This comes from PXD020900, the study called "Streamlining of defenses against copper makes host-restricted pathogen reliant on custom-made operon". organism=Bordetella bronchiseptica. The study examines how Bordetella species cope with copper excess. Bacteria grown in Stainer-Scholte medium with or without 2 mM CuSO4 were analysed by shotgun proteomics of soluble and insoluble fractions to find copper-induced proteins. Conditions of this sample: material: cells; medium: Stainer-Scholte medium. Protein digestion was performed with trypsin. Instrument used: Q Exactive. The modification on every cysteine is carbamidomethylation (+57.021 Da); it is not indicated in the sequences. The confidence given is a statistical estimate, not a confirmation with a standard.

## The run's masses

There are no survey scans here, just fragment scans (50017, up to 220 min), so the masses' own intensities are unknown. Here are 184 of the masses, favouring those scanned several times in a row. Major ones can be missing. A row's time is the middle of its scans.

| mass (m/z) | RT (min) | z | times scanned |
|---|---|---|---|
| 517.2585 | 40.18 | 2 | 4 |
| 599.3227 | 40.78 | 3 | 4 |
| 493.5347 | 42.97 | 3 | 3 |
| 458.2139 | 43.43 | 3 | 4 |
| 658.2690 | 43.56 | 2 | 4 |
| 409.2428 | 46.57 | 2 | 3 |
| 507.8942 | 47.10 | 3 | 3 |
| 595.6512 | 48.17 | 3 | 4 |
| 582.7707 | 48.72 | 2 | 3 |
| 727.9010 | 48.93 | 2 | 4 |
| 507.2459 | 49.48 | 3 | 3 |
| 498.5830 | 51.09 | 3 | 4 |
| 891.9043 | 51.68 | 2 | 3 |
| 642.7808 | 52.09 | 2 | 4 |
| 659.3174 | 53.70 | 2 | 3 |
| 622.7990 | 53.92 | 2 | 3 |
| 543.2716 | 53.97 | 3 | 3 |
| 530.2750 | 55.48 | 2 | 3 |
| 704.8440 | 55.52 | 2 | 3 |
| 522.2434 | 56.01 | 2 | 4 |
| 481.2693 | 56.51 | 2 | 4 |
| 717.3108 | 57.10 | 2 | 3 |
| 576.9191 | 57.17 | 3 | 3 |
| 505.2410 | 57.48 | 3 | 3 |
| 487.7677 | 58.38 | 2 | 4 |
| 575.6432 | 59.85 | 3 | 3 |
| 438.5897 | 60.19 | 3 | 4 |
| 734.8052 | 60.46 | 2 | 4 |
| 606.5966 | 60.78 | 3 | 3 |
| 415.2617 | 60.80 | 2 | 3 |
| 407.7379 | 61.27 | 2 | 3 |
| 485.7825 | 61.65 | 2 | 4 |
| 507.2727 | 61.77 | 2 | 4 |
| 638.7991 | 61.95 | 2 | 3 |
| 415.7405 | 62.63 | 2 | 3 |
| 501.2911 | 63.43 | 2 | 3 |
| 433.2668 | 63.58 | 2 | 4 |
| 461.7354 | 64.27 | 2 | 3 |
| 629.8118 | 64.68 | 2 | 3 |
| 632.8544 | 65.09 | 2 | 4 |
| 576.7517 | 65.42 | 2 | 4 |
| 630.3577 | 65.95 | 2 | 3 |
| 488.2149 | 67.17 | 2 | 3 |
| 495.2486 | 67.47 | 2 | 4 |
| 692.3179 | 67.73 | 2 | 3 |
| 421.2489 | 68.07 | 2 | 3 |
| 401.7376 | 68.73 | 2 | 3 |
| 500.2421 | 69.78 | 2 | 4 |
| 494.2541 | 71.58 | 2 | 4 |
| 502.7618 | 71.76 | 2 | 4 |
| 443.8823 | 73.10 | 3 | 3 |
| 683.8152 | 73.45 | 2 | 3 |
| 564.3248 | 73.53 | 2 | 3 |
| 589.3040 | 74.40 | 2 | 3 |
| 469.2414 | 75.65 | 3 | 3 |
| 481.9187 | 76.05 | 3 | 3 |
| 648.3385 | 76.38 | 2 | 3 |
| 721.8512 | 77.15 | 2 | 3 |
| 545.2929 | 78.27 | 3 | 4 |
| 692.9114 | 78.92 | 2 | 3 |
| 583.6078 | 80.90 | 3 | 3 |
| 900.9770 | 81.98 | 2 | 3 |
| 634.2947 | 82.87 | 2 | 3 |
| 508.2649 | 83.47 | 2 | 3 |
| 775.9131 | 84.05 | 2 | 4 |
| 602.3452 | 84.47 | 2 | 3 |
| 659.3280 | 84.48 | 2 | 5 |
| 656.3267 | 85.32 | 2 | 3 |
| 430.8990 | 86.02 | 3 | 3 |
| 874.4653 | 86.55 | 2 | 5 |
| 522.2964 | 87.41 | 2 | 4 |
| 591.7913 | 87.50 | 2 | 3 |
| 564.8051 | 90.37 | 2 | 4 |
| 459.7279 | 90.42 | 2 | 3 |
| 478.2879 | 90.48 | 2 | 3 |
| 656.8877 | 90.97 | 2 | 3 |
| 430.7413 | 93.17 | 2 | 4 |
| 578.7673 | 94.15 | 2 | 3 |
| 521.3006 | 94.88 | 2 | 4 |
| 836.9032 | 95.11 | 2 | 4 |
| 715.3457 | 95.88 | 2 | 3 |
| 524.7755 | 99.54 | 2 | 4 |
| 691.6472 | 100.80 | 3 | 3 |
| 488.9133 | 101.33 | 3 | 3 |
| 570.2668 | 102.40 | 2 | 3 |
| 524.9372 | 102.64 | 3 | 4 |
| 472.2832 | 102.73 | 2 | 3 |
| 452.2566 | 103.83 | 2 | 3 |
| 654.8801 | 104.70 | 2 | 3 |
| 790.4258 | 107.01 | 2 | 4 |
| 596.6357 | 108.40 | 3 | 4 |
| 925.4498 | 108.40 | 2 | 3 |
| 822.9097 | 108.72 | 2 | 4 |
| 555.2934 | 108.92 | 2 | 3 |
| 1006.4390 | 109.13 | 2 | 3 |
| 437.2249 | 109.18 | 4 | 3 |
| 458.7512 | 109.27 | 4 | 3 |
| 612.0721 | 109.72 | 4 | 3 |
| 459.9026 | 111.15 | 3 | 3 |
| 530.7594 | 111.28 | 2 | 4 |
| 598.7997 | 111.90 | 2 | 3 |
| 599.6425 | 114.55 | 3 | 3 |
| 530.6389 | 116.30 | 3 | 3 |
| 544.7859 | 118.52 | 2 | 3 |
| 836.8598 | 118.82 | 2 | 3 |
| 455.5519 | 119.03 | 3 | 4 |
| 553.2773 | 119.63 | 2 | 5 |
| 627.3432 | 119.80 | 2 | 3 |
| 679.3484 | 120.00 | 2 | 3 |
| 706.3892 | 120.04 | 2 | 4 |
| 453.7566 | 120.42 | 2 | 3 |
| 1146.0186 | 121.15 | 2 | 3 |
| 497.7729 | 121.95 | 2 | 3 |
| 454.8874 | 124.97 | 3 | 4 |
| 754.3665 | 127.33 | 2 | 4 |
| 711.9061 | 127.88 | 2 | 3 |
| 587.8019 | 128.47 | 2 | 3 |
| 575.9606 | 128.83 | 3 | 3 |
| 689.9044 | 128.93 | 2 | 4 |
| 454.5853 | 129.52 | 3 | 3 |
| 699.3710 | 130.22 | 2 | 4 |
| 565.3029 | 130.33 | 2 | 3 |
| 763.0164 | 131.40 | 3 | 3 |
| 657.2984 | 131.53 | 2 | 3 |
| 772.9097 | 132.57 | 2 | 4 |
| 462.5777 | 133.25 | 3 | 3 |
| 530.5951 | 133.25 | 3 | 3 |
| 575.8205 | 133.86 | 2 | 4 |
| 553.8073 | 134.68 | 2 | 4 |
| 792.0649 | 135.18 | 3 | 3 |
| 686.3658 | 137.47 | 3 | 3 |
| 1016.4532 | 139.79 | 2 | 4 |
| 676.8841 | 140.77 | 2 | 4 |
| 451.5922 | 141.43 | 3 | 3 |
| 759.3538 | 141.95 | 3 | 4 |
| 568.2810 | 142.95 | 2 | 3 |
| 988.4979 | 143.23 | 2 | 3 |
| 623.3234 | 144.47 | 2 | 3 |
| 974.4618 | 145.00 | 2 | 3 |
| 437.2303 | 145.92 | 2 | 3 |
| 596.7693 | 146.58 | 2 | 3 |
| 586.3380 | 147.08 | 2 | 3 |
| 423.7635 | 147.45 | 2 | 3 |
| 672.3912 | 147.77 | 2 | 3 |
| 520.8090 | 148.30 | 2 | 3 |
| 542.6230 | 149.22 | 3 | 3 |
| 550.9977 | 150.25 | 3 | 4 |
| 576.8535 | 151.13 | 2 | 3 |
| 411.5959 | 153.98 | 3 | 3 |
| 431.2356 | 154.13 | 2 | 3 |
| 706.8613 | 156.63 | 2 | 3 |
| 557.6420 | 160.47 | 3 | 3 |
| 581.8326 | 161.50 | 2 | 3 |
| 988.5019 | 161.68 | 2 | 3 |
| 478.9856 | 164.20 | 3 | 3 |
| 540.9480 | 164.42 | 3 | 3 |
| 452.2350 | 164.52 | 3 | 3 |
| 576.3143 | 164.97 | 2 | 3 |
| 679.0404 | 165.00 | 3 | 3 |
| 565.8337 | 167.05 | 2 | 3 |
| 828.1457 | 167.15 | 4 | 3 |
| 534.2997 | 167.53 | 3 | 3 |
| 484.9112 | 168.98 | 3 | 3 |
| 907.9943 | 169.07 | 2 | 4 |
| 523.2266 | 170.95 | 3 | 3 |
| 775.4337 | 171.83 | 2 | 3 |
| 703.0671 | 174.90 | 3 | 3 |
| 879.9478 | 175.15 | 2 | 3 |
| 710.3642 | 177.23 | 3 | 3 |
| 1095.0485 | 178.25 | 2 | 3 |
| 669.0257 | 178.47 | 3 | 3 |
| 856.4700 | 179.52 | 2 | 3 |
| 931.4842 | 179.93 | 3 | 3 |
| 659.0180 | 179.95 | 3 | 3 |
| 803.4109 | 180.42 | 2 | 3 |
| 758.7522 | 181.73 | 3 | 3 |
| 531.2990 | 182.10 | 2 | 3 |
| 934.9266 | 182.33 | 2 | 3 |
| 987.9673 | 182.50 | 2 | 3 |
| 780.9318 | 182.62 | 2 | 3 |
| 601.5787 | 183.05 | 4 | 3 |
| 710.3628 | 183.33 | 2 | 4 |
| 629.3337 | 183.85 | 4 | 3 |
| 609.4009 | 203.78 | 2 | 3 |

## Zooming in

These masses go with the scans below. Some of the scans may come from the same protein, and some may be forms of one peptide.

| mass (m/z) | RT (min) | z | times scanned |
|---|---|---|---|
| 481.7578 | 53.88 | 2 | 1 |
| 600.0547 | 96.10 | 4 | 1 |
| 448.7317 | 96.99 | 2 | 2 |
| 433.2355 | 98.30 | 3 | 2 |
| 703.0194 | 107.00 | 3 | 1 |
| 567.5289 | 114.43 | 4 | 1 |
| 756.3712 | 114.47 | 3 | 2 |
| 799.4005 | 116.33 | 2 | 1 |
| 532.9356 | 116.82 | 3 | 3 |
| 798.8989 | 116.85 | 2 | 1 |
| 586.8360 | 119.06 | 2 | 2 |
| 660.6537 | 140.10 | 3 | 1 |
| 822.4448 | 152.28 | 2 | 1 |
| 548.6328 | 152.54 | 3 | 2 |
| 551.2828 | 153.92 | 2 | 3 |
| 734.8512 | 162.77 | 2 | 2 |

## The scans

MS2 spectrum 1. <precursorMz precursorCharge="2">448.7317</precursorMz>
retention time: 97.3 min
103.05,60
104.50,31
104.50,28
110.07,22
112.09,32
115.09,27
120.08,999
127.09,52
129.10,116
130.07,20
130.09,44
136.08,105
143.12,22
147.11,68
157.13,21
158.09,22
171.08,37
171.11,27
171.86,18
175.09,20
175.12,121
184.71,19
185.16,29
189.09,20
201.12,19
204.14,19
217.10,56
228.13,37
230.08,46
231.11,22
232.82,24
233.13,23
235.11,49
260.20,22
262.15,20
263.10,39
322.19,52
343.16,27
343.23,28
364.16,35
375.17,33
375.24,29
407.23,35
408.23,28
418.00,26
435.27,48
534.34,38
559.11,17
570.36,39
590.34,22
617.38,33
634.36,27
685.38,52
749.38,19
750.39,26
Putative peptide: FDNIM[+15.9949]LK [99%]
From: Dihydrolipoyl dehydrogenase (lpdA, A0A0H3LMF8)
Peak annotations:
imm. F: 120.08
y1-H2O: 129.10
y1-NH3: 130.09
y1: 147.11
int NI: 228.13
int DN: 230.08
a2: 235.11
y2: 260.20
b2: 263.10
int DNI: 343.16
y3-CH4SO: 343.23
int NIM[+15.9949]: 375.17
y3: 407.23
y5-CH4SO: 570.36
y5: 634.36
y6-CH4SO: 685.38
y6: 749.38

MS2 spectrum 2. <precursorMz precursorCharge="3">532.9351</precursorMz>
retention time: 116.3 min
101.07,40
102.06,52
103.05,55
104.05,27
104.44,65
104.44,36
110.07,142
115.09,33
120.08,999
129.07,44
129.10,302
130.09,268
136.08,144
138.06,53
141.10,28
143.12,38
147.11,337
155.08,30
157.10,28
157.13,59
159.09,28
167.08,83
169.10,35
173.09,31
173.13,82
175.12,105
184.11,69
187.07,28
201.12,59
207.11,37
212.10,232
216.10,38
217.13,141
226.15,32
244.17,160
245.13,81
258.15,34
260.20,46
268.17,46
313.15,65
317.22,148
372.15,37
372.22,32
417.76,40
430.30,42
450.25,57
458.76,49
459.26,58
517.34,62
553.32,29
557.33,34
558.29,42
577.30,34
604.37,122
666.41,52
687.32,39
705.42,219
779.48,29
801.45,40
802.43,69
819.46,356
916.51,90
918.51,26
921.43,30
Putative peptide: KDGIYVSFEGEGAPK [99%]
From: Dihydrolipoyl dehydrogenase (lpdA, A0A0H3LMF8)
Peak annotations:
imm. E: 102.06
imm. F: 120.08
y1-H2O: 129.10
y1-NH3: 130.09
imm. Y: 136.08
y1: 147.11
y2-H2O: 226.15
y2: 244.17
y4: 372.22
y6: 558.29
b5: 577.30
y7: 687.32
y9: 921.43

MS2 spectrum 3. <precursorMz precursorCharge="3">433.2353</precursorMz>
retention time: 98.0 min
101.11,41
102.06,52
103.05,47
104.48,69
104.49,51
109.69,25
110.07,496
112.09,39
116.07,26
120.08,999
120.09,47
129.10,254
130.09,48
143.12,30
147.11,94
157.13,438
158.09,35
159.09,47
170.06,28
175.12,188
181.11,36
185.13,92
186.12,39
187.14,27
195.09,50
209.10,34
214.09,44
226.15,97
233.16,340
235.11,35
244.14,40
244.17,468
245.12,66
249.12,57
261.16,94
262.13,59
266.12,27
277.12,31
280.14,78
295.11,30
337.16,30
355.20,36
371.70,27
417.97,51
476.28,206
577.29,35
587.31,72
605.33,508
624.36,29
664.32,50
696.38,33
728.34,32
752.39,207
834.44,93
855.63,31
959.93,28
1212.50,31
Putative peptide: ALAAHGISFGEPK [99%]
From: Dihydrolipoyl dehydrogenase (lpdA, A0A0H3LMF8)
Peak annotations:
imm. K: 101.11
imm. E: 102.06
imm. H: 110.07
imm. F: 120.08
y1-H2O: 129.10
y1-NH3: 130.09
y1: 147.11
a2: 157.13
int AH-CO: 181.11
b2: 185.13
int HG: 195.09
int AH: 209.10
y2-H2O: 226.15
int SF: 235.11
y2: 244.17
int AHG: 266.12
int AAH: 280.14
int AAHG: 337.16
y3-H2O: 355.20
y12-NH3(2+): 605.33
y6: 664.32
y8: 834.44

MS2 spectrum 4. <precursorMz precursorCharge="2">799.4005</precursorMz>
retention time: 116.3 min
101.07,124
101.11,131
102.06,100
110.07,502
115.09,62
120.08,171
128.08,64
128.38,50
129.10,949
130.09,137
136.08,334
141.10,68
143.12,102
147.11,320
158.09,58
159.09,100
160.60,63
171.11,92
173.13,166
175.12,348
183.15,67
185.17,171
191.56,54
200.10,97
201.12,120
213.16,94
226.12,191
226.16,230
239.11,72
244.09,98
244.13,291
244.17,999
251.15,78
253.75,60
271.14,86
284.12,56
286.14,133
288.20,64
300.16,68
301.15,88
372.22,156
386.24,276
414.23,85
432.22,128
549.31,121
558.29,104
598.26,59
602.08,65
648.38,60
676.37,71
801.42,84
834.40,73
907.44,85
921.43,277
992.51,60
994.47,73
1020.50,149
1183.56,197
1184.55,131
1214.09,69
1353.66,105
Putative peptide: KDGIYVSFEGEGAPK picked at isotope +1 [99%]
From: Dihydrolipoyl dehydrogenase (lpdA, A0A0H3LMF8)
Peak annotations:
a1: 101.11
imm. E: 102.06
imm. F: 120.08
y1-H2O: 129.10
y1-NH3: 130.09
imm. Y: 136.08
int GI-CO: 143.12
y1: 147.11
int GI: 171.11
b2-H2O: 226.12
y2-H2O: 226.16
int GEG: 244.09
b2: 244.13
y2: 244.17
b3-NH3: 284.12
int DGI: 286.14
b3: 301.15
y4: 372.22
a4: 386.24
b4: 414.23
y6: 558.29
a6: 648.38
b6: 676.37
y8: 834.40
y9: 921.43
y10: 1020.50
y11: 1183.56

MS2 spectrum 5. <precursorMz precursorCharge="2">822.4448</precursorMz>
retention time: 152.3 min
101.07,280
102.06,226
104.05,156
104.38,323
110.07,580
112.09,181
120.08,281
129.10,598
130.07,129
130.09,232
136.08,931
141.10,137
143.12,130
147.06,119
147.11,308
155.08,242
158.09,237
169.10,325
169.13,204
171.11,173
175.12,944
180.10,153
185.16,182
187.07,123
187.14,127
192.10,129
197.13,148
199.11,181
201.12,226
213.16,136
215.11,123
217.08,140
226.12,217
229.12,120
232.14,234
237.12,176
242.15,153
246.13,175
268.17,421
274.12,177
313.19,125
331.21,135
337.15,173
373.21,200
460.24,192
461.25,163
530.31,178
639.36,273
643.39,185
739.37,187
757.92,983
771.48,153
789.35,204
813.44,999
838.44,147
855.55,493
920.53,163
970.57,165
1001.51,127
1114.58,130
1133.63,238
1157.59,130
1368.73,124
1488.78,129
Putative peptide: EPQRYDLVLQAVGR [99%]
From: Dihydrolipoyl dehydrogenase (lpdA, A0A0H3LMF8)
Peak annotations:
imm. Q: 101.07
a1: 102.06
imm. R-NH3: 112.09
imm. Y: 136.08
int AV-CO: 143.12
y1-NH3: 158.09
int AV: 171.11
y1: 175.12
int LV-CO: 185.16
a2: 199.11
int DL-CO: 201.12
int LV: 213.16
y2-NH3: 215.11
int PQ: 226.12
int DL: 229.12
y2: 232.14
int LQ: 242.15
int LQA: 313.19
y3: 331.21
b3-H2O: 337.15
y5: 530.31
y6: 643.39
y13(2+): 757.92
b6: 789.35
precursor-H2O(2+): 813.44
y8: 855.55
y9: 970.57
b8: 1001.51
b9: 1114.58
y10: 1133.63

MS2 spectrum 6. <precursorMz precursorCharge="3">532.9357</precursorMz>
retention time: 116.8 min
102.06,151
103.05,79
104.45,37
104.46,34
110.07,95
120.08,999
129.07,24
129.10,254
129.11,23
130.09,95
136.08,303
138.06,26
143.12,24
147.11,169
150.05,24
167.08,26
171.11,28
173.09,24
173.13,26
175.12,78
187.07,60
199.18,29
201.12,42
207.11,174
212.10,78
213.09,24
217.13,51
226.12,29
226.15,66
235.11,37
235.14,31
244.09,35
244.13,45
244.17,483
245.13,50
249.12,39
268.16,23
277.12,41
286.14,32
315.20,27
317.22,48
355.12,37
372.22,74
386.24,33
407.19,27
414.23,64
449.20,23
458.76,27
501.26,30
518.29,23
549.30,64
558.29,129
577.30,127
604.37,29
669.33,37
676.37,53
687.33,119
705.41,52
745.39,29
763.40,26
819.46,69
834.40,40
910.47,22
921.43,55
Same precursor as scan 2. Recurring here: that scan's b5, y1, y2, y4, y6, y7 and y9.
Putative peptide: KDGIYVSFEGEGAPK [99%]
From: Dihydrolipoyl dehydrogenase (lpdA, A0A0H3LMF8)
Peak annotations:
imm. E: 102.06
imm. F: 120.08
int GA: 129.07
y1-H2O: 129.10
y1-NH3: 130.09
imm. Y: 136.08
int GI-CO: 143.12
y1: 147.11
int GI: 171.11
int EG: 187.07
int SF-CO: 207.11
b2-H2O: 226.12
y2-H2O: 226.15
int SF: 235.11
int GEG: 244.09
b2: 244.13
y2: 244.17
int FE-CO: 249.12
int FE: 277.12
int DGI: 286.14
y3: 315.20
y4: 372.22
a4: 386.24
b4: 414.23
y5: 501.26
a5: 549.30
y6: 558.29
b5: 577.30
y7-H2O: 669.33
b6: 676.37
y7: 687.33
b7-H2O: 745.39
b7: 763.40
y8: 834.40
b8: 910.47
y9: 921.43

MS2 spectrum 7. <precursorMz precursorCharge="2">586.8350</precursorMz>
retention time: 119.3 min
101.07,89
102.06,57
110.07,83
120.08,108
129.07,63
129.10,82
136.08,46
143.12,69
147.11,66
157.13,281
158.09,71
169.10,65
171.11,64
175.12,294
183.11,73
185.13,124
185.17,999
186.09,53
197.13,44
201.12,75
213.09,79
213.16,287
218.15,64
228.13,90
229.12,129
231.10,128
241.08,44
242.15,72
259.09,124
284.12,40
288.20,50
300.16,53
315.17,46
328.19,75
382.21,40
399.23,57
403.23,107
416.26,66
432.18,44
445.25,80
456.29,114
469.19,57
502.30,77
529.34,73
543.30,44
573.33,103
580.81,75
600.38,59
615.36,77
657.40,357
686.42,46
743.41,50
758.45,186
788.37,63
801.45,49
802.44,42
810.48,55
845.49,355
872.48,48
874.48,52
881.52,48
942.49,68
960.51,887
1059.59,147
Putative peptide: IVDSTGALQLR [99%]
From: Dihydrolipoyl dehydrogenase (lpdA, A0A0H3LMF8)
Peak annotations:
imm. Q: 101.07
int GA: 129.07
int AL-CO: 157.13
y1-NH3: 158.09
y1: 175.12
int AL: 185.13
a2: 185.17
b2: 213.16
int LQ: 242.15
y2: 288.20
b3: 328.19
y3-NH3: 399.23
y3: 416.26
y4: 529.34
y5: 600.38
y6: 657.40
y7: 758.45
y8: 845.49
y9-H2O: 942.49
y9: 960.51
y10: 1059.59

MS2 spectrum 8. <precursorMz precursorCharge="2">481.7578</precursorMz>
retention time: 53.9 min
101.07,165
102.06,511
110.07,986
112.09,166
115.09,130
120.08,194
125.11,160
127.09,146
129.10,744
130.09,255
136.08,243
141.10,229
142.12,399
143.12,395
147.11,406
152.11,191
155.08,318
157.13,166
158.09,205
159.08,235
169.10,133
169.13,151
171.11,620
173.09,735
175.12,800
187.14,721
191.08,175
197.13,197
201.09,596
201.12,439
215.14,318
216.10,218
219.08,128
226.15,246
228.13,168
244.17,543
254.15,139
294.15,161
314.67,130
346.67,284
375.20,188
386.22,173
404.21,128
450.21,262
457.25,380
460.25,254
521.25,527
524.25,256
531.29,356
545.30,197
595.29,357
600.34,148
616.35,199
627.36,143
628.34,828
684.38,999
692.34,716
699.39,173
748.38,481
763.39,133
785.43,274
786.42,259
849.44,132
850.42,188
Putative peptide: LTGGLAGM[+15.9949]AR [99%]
From: Dihydrolipoyl dehydrogenase (lpdA, A0A0H3LMF8)
Peak annotations:
imm. R-NH3: 112.09
y1-NH3: 158.09
y1: 175.12
a2: 187.14
b2-H2O: 197.13
b2: 215.14
int TGG: 216.10
int GGL: 228.13
a3: 244.17
b3-H2O: 254.15
y4-CH4SO: 386.22
y4: 450.21
y5-CH4SO: 457.25
y5: 521.25
y7-CH4SO: 627.36
y8-CH4SO: 684.38
y8: 748.38
y9-CH4SO: 785.43

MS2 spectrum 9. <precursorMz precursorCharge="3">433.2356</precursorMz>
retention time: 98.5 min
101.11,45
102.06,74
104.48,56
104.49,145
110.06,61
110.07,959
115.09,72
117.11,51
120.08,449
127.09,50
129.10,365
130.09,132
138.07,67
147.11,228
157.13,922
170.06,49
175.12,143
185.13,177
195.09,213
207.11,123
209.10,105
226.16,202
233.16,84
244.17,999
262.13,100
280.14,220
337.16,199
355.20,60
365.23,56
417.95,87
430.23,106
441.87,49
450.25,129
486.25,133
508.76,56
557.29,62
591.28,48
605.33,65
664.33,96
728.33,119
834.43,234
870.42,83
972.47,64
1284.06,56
The same precursor as scan 3. The peaks in common include that scan's b2, y1, y2, y6 and y8.
Putative peptide: ALAAHGISFGEPK [99%]
From: Dihydrolipoyl dehydrogenase (lpdA, A0A0H3LMF8)
Peak annotations:
imm. K: 101.11
imm. E: 102.06
imm. H: 110.07
imm. F: 120.08
y1-H2O: 129.10
y1-NH3: 130.09
y1: 147.11
a2: 157.13
b2: 185.13
int HG: 195.09
int AH: 209.10
y2-H2O: 226.16
y2: 244.17
int AAH: 280.14
int AAHG: 337.16
y3-H2O: 355.20
y4: 430.23
y9(2+): 486.25
y11(2+): 557.29
y6: 664.33
y8: 834.43

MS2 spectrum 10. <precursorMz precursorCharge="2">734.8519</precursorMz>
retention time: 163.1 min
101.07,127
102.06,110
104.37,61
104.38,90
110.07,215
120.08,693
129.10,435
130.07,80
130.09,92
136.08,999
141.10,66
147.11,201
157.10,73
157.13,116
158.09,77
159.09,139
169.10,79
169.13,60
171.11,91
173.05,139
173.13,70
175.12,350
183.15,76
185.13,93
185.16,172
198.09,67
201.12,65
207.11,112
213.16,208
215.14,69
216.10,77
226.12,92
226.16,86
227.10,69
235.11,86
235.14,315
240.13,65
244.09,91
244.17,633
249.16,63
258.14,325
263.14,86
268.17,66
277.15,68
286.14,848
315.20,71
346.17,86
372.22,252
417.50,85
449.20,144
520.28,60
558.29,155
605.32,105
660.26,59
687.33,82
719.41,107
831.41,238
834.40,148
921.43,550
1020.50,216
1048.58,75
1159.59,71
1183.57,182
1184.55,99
Relative to scan 2, the neutral mass is about 128.09 Da lighter. The peaks in common include that scan's y1, y2, y4, y6, y7 and y9. Shifted by that mass: scan 2's b5 to 449.20 (b4 here).
Putative peptide: DGIYVSFEGEGAPK [99%]
From: Dihydrolipoyl dehydrogenase (lpdA, A0A0H3LMF8)
Peak annotations:
imm. E: 102.06
imm. F: 120.08
y1-H2O: 129.10
y1-NH3: 130.09
imm. Y: 136.08
int AP-CO: 141.10
y1: 147.11
int AP: 169.10
int GI: 171.11
b2: 173.05
int SF-CO: 207.11
int GAP: 226.12
y2-H2O: 226.16
int SF: 235.11
int YV-CO: 235.14
int GEG: 244.09
y2: 244.17
int IY-CO: 249.16
a3: 258.14
int YV: 263.14
int IY: 277.15
b3: 286.14
y3: 315.20
y4: 372.22
b4: 449.20
y6: 558.29
y7: 687.33
y8: 834.40
y9: 921.43
y10: 1020.50
y11: 1183.57

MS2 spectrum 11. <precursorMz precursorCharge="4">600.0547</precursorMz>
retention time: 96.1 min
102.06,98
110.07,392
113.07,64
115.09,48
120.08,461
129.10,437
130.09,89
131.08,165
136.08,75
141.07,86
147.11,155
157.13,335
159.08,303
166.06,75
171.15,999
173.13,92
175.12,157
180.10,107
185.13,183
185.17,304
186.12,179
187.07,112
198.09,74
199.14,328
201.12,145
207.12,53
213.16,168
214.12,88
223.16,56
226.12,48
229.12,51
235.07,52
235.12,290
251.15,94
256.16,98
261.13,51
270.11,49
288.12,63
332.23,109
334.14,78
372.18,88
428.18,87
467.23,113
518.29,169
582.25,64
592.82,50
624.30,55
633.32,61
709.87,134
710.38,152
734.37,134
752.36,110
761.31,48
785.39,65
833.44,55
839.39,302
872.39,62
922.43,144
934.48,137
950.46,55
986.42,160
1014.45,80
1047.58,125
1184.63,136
Putative peptide: VVTGTGEFADPHHLTVTDGEGKK picked at isotope +2 [99%]
From: Dihydrolipoyl dehydrogenase (lpdA, A0A0H3LMF8)
Peak annotations:
imm. E: 102.06
imm. H: 110.07
imm. F: 120.08
y1-H2O: 129.10
y1-NH3: 130.09
y1: 147.11
a2: 171.15
b2: 199.14
int TGE-H2O: 270.11
int TGE: 288.12
y3: 332.23
int GEF: 334.14
int PHH: 372.18
y5: 518.29
y11(2+): 592.82
y6: 633.32
y13(2+): 709.87
y13(2+) isotope: 710.38
y7: 734.37
y8: 833.44
y9: 934.48
y10: 1047.58
y11: 1184.63

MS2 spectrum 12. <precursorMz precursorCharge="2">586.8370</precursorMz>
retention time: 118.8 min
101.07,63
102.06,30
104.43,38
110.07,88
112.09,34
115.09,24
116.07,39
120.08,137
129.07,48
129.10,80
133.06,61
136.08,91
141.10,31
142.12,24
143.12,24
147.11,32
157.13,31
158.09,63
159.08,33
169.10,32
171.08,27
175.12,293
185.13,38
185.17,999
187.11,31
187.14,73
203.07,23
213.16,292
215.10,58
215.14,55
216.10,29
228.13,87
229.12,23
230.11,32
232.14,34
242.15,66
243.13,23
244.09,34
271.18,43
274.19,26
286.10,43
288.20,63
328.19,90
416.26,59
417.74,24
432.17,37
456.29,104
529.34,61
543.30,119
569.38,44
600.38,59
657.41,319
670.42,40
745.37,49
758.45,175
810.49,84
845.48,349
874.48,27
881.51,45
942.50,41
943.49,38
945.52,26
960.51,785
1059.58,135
The same precursor as scan 7. The peaks in common include that scan's y3, y4, y5, y6, y7, y8, y9 and y10.
Putative peptide: IVDSTGALQLR [99%]
From: Dihydrolipoyl dehydrogenase (lpdA, A0A0H3LMF8)
Peak annotations:
imm. Q: 101.07
imm. R-NH3: 112.09
int GA: 129.07
int AL-CO: 157.13
y1-NH3: 158.09
int TG: 159.08
y1: 175.12
int AL: 185.13
a2: 185.17
int VD-CO: 187.11
int DS: 203.07
b2: 213.16
int VD: 215.10
int TGA: 230.11
int LQ: 242.15
y2-NH3: 271.18
y2: 288.20
b3: 328.19
y3: 416.26
y4: 529.34
y5: 600.38
y6: 657.41
y7: 758.45
y8: 845.48
y9-H2O: 942.50
y9-NH3: 943.49
y9: 960.51
y10: 1059.58

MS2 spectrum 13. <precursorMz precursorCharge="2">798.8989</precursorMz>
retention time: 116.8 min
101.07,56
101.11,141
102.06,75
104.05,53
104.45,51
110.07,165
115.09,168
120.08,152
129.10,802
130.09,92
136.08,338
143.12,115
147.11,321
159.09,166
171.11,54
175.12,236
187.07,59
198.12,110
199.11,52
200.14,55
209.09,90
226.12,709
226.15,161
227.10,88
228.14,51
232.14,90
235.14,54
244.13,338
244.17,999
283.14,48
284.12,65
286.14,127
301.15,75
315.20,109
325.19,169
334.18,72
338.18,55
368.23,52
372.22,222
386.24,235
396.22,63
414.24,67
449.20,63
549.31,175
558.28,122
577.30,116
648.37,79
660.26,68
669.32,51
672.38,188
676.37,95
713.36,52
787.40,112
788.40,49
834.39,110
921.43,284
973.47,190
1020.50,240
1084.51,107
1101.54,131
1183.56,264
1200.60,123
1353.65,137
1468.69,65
The same neutral mass as scan 2, at another charge. Recurring here: that scan's b5, y1, y2, y4, y6 and y9.
Putative peptide: KDGIYVSFEGEGAPK [99%]
From: Dihydrolipoyl dehydrogenase (lpdA, A0A0H3LMF8)
Peak annotations:
a1: 101.11
imm. E: 102.06
imm. F: 120.08
y1-H2O: 129.10
y1-NH3: 130.09
imm. Y: 136.08
int GI-CO: 143.12
y1: 147.11
int GI: 171.11
int EG: 187.07
b2-H2O: 226.12
y2-H2O: 226.15
b2-NH3: 227.10
b2: 244.13
y2: 244.17
b3-H2O: 283.14
b3-NH3: 284.12
int DGI: 286.14
b3: 301.15
y3: 315.20
int GIY: 334.18
y4: 372.22
a4: 386.24
b4-H2O: 396.22
b4: 414.24
int DGIY: 449.20
a5: 549.31
y6: 558.28
b5: 577.30
a6: 648.37
y7-H2O: 669.32
b6: 676.37
y8: 834.39
y9: 921.43
y10: 1020.50
y11: 1183.56
y14: 1468.69

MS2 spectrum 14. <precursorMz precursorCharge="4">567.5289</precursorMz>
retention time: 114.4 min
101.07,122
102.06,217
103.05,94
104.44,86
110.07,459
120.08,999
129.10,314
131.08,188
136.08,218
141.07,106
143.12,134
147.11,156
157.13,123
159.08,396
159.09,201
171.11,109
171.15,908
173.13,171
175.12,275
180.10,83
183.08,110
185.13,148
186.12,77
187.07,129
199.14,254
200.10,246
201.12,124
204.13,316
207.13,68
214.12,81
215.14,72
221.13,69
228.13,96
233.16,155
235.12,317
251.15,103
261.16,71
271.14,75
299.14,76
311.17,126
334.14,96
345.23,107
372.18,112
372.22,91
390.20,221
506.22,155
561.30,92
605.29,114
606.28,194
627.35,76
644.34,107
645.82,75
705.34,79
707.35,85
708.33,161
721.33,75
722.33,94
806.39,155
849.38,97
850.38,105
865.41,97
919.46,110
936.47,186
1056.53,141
Putative peptide: VVTGTGEFADPHHLTVTDGEGK [99%]
From: Dihydrolipoyl dehydrogenase (lpdA, A0A0H3LMF8)
Peak annotations:
imm. E: 102.06
imm. H: 110.07
imm. F: 120.08
y1-H2O: 129.10
y1: 147.11
a2: 171.15
y2-H2O: 186.12
b2: 199.14
y2: 204.13
int GEF: 334.14
int PHH: 372.18
y4: 390.20
y6: 606.28
b7: 644.34
y12(2+): 645.82
y7: 705.34
y8: 806.39
y9: 919.46
y10: 1056.53

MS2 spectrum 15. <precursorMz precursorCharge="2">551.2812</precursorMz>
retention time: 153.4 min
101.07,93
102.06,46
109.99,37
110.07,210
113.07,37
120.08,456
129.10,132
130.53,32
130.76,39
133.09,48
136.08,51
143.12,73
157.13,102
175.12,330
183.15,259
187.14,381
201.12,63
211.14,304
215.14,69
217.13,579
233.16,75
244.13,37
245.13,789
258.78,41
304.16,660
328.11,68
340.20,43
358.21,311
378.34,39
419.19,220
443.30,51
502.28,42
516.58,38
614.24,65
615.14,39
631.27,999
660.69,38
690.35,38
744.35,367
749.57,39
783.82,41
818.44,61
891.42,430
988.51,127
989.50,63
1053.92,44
Putative peptide: LPFLPDDER [99%]
From: Dihydrolipoyl dehydrogenase (lpdA, A0A0H3LMF8)
Peak annotations:
imm. E: 102.06
imm. F: 120.08
y1: 175.12
a2: 183.15
b2: 211.14
int PF-CO: 217.13
int PF: 245.13
y2: 304.16
int PDD: 328.11
b3-H2O: 340.20
b3: 358.21
y3: 419.19
y5-NH3: 614.24
y5: 631.27
y6: 744.35
y7: 891.42

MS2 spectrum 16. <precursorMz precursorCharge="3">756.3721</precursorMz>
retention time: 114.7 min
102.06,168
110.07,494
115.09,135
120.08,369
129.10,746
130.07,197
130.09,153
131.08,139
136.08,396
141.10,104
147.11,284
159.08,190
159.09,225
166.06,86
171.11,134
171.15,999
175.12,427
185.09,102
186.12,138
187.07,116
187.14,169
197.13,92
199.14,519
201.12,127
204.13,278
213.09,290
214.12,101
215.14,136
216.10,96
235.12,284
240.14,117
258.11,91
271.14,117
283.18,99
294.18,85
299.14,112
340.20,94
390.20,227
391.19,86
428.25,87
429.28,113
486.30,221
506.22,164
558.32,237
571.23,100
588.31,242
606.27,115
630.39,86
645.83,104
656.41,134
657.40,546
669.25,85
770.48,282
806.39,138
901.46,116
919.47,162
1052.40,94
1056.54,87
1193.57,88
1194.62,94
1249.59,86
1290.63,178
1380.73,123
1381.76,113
The same neutral mass as scan 14, at another charge and at about the same time. The peaks in common include that scan's y1, y2, y4, y6, y8, y9, y10 and y12(2+).
Putative peptide: VVTGTGEFADPHHLTVTDGEGK [90%]
From: Dihydrolipoyl dehydrogenase (lpdA, A0A0H3LMF8)
Peak annotations:
imm. E: 102.06
imm. H: 110.07
imm. F: 120.08
y1-H2O: 129.10
y1-NH3: 130.09
y1: 147.11
a2: 171.15
y2-H2O: 186.12
b2: 199.14
y2: 204.13
int GTG: 216.10
y4: 390.20
y6: 606.27
y12(2+): 645.83
y8: 806.39
y9-H2O: 901.46
y9: 919.47
y10: 1056.54
y12: 1290.63

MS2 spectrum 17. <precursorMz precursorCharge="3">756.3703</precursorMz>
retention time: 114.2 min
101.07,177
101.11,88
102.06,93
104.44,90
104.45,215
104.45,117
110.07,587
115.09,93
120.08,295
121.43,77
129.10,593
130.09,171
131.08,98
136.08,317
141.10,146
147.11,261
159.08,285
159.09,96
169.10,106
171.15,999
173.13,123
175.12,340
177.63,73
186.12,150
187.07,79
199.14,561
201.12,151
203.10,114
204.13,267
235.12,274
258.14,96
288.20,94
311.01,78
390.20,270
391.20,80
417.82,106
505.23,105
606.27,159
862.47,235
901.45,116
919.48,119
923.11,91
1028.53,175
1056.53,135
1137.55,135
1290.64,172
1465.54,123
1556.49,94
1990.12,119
The same neutral mass as scan 14, in a different charge state and at about the same time. The peaks in common include that scan's b2, y1, y2, y4, y6, y9 and y10.
Putative peptide: VVTGTGEFADPHHLTVTDGEGK [90%]
From: Dihydrolipoyl dehydrogenase (lpdA, A0A0H3LMF8)
Peak annotations:
imm. K: 101.11
imm. E: 102.06
imm. H: 110.07
imm. F: 120.08
y1-H2O: 129.10
y1-NH3: 130.09
int TG-CO: 131.08
y1: 147.11
int TG: 159.08
a2: 171.15
int VT-CO: 173.13
y2-H2O: 186.12
int GE: 187.07
b2: 199.14
int VT: 201.12
y2: 204.13
int PH: 235.12
y4: 390.20
y5: 505.23
y6: 606.27
y9: 919.48
y10: 1056.53
y12: 1290.64

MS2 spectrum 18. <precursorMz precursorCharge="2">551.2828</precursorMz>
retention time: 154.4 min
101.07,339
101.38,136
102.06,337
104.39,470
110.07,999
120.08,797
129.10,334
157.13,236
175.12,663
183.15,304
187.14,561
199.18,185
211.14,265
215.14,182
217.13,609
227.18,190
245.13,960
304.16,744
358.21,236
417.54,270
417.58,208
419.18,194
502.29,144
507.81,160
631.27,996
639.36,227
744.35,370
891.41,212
Same precursor as scan 15. The peaks in common include scan 15's b2, b3, y1, y2, y3, y5, y6 and y7.
Putative peptide: LPFLPDDER [99%]
From: Dihydrolipoyl dehydrogenase (lpdA, A0A0H3LMF8)
Peak annotations:
imm. E: 102.06
imm. F: 120.08
y1: 175.12
a2: 183.15
b2: 211.14
int PF-CO: 217.13
int PF: 245.13
y2: 304.16
b3: 358.21
y3: 419.18
y5: 631.27
y6: 744.35
y7: 891.41

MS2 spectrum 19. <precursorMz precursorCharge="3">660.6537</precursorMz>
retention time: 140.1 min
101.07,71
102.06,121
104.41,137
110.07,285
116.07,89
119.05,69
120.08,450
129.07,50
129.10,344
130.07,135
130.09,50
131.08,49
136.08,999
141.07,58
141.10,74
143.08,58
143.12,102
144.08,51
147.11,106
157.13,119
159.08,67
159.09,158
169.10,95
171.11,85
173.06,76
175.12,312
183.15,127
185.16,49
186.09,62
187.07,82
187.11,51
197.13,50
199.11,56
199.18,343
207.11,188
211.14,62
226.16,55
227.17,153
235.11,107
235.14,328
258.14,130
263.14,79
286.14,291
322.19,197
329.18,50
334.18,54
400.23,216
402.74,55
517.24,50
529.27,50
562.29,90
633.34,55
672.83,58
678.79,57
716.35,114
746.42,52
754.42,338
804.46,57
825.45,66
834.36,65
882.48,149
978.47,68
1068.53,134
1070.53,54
Putative peptide: DGIYVSFEGEGAPKEPQR picked at isotope +1 [99%]
From: Dihydrolipoyl dehydrogenase (lpdA, A0A0H3LMF8)
Peak annotations:
imm. Q: 101.07
imm. E: 102.06
imm. F: 120.08
int GA: 129.07
imm. Y: 136.08
int AP-CO: 141.10
int GI-CO: 143.12
int EG-CO: 159.08
int AP: 169.10
int GI: 171.11
b2: 173.06
y1: 175.12
int EG: 187.07
int VS: 187.11
int SF-CO: 207.11
int PK: 226.16
int SF: 235.11
int YV-CO: 235.14
a3: 258.14
int YV: 263.14
b3: 286.14
int GIY: 334.18
y3: 400.23
y4: 529.27
y12(2+): 672.83
y13(2+): 716.35
y6: 754.42
y7: 825.45
y8: 882.48
y10: 1068.53

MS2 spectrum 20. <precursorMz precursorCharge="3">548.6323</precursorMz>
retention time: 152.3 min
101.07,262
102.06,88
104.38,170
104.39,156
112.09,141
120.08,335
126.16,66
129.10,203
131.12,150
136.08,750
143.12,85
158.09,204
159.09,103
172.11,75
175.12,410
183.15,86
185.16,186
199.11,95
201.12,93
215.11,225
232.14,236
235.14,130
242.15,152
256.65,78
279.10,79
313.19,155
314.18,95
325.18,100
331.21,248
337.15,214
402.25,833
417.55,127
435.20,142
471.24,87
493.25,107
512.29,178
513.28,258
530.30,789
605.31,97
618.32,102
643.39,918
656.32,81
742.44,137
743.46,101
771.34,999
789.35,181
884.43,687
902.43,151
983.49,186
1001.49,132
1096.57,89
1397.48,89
Same neutral mass as scan 5, at another charge and at about the same time. Shared peaks include scan 5's b6, b8, y1, y2, y3, y5 and y6.
Putative peptide: EPQRYDLVLQAVGR [99%]
From: Dihydrolipoyl dehydrogenase (lpdA, A0A0H3LMF8)
Peak annotations:
imm. Q: 101.07
a1: 102.06
imm. R-NH3: 112.09
imm. Y: 136.08
y1-NH3: 158.09
y1: 175.12
a2: 199.11
y2-NH3: 215.11
y2: 232.14
int LQ: 242.15
int YD: 279.10
int LQA: 313.19
y3-NH3: 314.18
y3: 331.21
b3-H2O: 337.15
y4: 402.25
int RYD: 435.20
b4-H2O: 493.25
y5-NH3: 513.28
y5: 530.30
y6: 643.39
b5-H2O: 656.32
b6-H2O: 771.34
b6: 789.35
b7-H2O: 884.43
b7: 902.43
b8-H2O: 983.49
b8: 1001.49
b9-H2O: 1096.57

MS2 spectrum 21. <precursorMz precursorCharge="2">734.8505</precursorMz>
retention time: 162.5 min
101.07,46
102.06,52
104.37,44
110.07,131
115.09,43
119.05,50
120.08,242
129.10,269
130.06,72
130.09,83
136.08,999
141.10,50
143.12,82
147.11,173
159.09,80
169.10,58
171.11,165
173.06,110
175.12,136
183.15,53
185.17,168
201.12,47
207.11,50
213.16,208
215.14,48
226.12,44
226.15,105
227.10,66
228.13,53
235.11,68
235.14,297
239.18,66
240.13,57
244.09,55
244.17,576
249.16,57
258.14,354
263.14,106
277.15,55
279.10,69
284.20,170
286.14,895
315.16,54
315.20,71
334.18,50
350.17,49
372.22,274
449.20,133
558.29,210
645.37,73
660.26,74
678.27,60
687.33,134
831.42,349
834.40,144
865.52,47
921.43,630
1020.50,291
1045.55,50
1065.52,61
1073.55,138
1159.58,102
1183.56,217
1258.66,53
The same precursor as scan 10. Recurring here: scan 10's y3, y4, y6, y7, y8, y9, y10 and y11.
Putative peptide: DGIYVSFEGEGAPK [99%]
From: Dihydrolipoyl dehydrogenase (lpdA, A0A0H3LMF8)
Peak annotations:
imm. E: 102.06
imm. F: 120.08
y1-H2O: 129.10
y1-NH3: 130.09
imm. Y: 136.08
int AP-CO: 141.10
int GI-CO: 143.12
y1: 147.11
int AP: 169.10
int GI: 171.11
b2: 173.06
int SF-CO: 207.11
int GAP: 226.12
y2-H2O: 226.15
int SF: 235.11
int YV-CO: 235.14
int GEG: 244.09
y2: 244.17
int IY-CO: 249.16
a3: 258.14
int YV: 263.14
int IY: 277.15
b3: 286.14
y3: 315.20
int GIY: 334.18
int YVS: 350.17
y4: 372.22
b4: 449.20
y6: 558.29
y7: 687.33
y8: 834.40
y9: 921.43
y10: 1020.50
y11: 1183.56

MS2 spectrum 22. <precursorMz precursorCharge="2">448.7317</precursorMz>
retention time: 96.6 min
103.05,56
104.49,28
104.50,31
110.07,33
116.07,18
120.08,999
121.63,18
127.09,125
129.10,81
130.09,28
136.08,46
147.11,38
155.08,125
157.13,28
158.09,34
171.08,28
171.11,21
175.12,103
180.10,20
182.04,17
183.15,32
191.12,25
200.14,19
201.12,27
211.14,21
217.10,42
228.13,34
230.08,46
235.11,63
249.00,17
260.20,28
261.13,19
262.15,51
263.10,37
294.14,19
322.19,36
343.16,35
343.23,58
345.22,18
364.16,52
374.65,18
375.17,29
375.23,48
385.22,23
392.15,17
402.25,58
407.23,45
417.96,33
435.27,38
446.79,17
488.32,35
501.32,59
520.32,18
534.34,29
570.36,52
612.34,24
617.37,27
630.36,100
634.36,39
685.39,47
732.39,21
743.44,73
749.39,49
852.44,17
The same precursor as scan 1. Recurring here: scan 1's b2, y1, y2, y3, y5 and y6.
Putative peptide: FDNIM[+15.9949]LK [99%]
From: Dihydrolipoyl dehydrogenase (lpdA, A0A0H3LMF8)
Peak annotations:
imm. F: 120.08
y1-H2O: 129.10
y1-NH3: 130.09
y1: 147.11
a2: 235.11
y2: 260.20
b2: 263.10
int DNI: 343.16
y3-CH4SO: 343.23
int NIM[+15.9949]: 375.17
y3: 407.23
y4: 520.32
y5-CH4SO: 570.36
y5: 634.36
y6-CH4SO: 685.39
y6: 749.39

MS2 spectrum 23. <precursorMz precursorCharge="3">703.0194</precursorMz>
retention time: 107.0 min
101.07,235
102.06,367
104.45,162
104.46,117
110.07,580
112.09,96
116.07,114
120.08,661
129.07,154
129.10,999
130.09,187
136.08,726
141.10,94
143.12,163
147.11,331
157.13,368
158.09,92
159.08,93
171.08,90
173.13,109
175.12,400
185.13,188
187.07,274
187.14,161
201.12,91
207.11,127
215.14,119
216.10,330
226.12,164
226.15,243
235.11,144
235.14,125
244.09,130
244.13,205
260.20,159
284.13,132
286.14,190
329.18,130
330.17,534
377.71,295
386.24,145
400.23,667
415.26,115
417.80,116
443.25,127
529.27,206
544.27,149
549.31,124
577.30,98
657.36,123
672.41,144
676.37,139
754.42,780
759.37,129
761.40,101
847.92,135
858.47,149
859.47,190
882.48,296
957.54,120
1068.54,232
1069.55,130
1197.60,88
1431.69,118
Compared with scan 6, the neutral mass is about 510.25 Da heavier. Recurring here: that scan's b2, b5 and b6. Moved by the same mass: scan 6's y1 to 657.36 (y5 here), y2 to 754.42 (y6 here), y4 to 882.48 (y8 here), y6 to 1068.54 (y10 here), y7 to 1197.60 (y11 here).
Putative peptide: KDGIYVSFEGEGAPKEPQR [99%]
From: Dihydrolipoyl dehydrogenase (lpdA, A0A0H3LMF8)
Peak annotations:
imm. Q: 101.07
imm. E: 102.06
imm. R-NH3: 112.09
imm. F: 120.08
imm. Y: 136.08
y1-NH3: 158.09
y1: 175.12
b2-H2O: 226.12
int GEG: 244.09
b2: 244.13
b3-NH3: 284.13
int DGI: 286.14
y5(2+): 329.18
y6(2+): 377.71
y3: 400.23
y4: 529.27
a5: 549.31
b5: 577.30
y5: 657.36
b6: 676.37
y6: 754.42
y8: 882.48
y10: 1068.54
y11: 1197.60
y13: 1431.69

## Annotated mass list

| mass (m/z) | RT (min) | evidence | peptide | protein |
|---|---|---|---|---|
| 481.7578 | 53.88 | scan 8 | LTGGLAGM[+15.9949]AR | lpdA |
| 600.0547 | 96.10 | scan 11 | VVTGTGEFADPHHLTVTDGEGKK picked at isotope +2 | lpdA |
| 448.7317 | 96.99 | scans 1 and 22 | FDNIM[+15.9949]LK | lpdA |
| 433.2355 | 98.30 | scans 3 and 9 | ALAAHGISFGEPK | lpdA |
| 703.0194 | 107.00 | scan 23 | KDGIYVSFEGEGAPKEPQR | lpdA |
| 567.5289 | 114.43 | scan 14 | VVTGTGEFADPHHLTVTDGEGK | lpdA |
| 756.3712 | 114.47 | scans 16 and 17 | VVTGTGEFADPHHLTVTDGEGK | lpdA |
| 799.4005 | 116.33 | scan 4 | KDGIYVSFEGEGAPK picked at isotope +1 | lpdA |
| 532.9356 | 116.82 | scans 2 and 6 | KDGIYVSFEGEGAPK | lpdA |
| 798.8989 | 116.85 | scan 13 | KDGIYVSFEGEGAPK | lpdA |
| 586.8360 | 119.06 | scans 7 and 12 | IVDSTGALQLR | lpdA |
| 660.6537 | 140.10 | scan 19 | DGIYVSFEGEGAPKEPQR picked at isotope +1 | lpdA |
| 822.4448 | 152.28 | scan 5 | EPQRYDLVLQAVGR | lpdA |
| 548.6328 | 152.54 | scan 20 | EPQRYDLVLQAVGR | lpdA |
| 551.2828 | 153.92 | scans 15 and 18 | LPFLPDDER | lpdA |
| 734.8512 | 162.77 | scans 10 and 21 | DGIYVSFEGEGAPK | lpdA |

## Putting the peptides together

- Scans 1, 2, 3, 4, 5, 6, 7, 8, 9, 10, 11, 12, 13, 14, 15, 16, 17, 18, 19, 20, 21, 22 and 23: 12 peptides of Dihydrolipoyl dehydrogenase (lpdA, A0A0H3LMF8). These scans cover residues 186-198, 215-224, 230-252, 271-290, 348-354 and 364-392 of its 591 residues.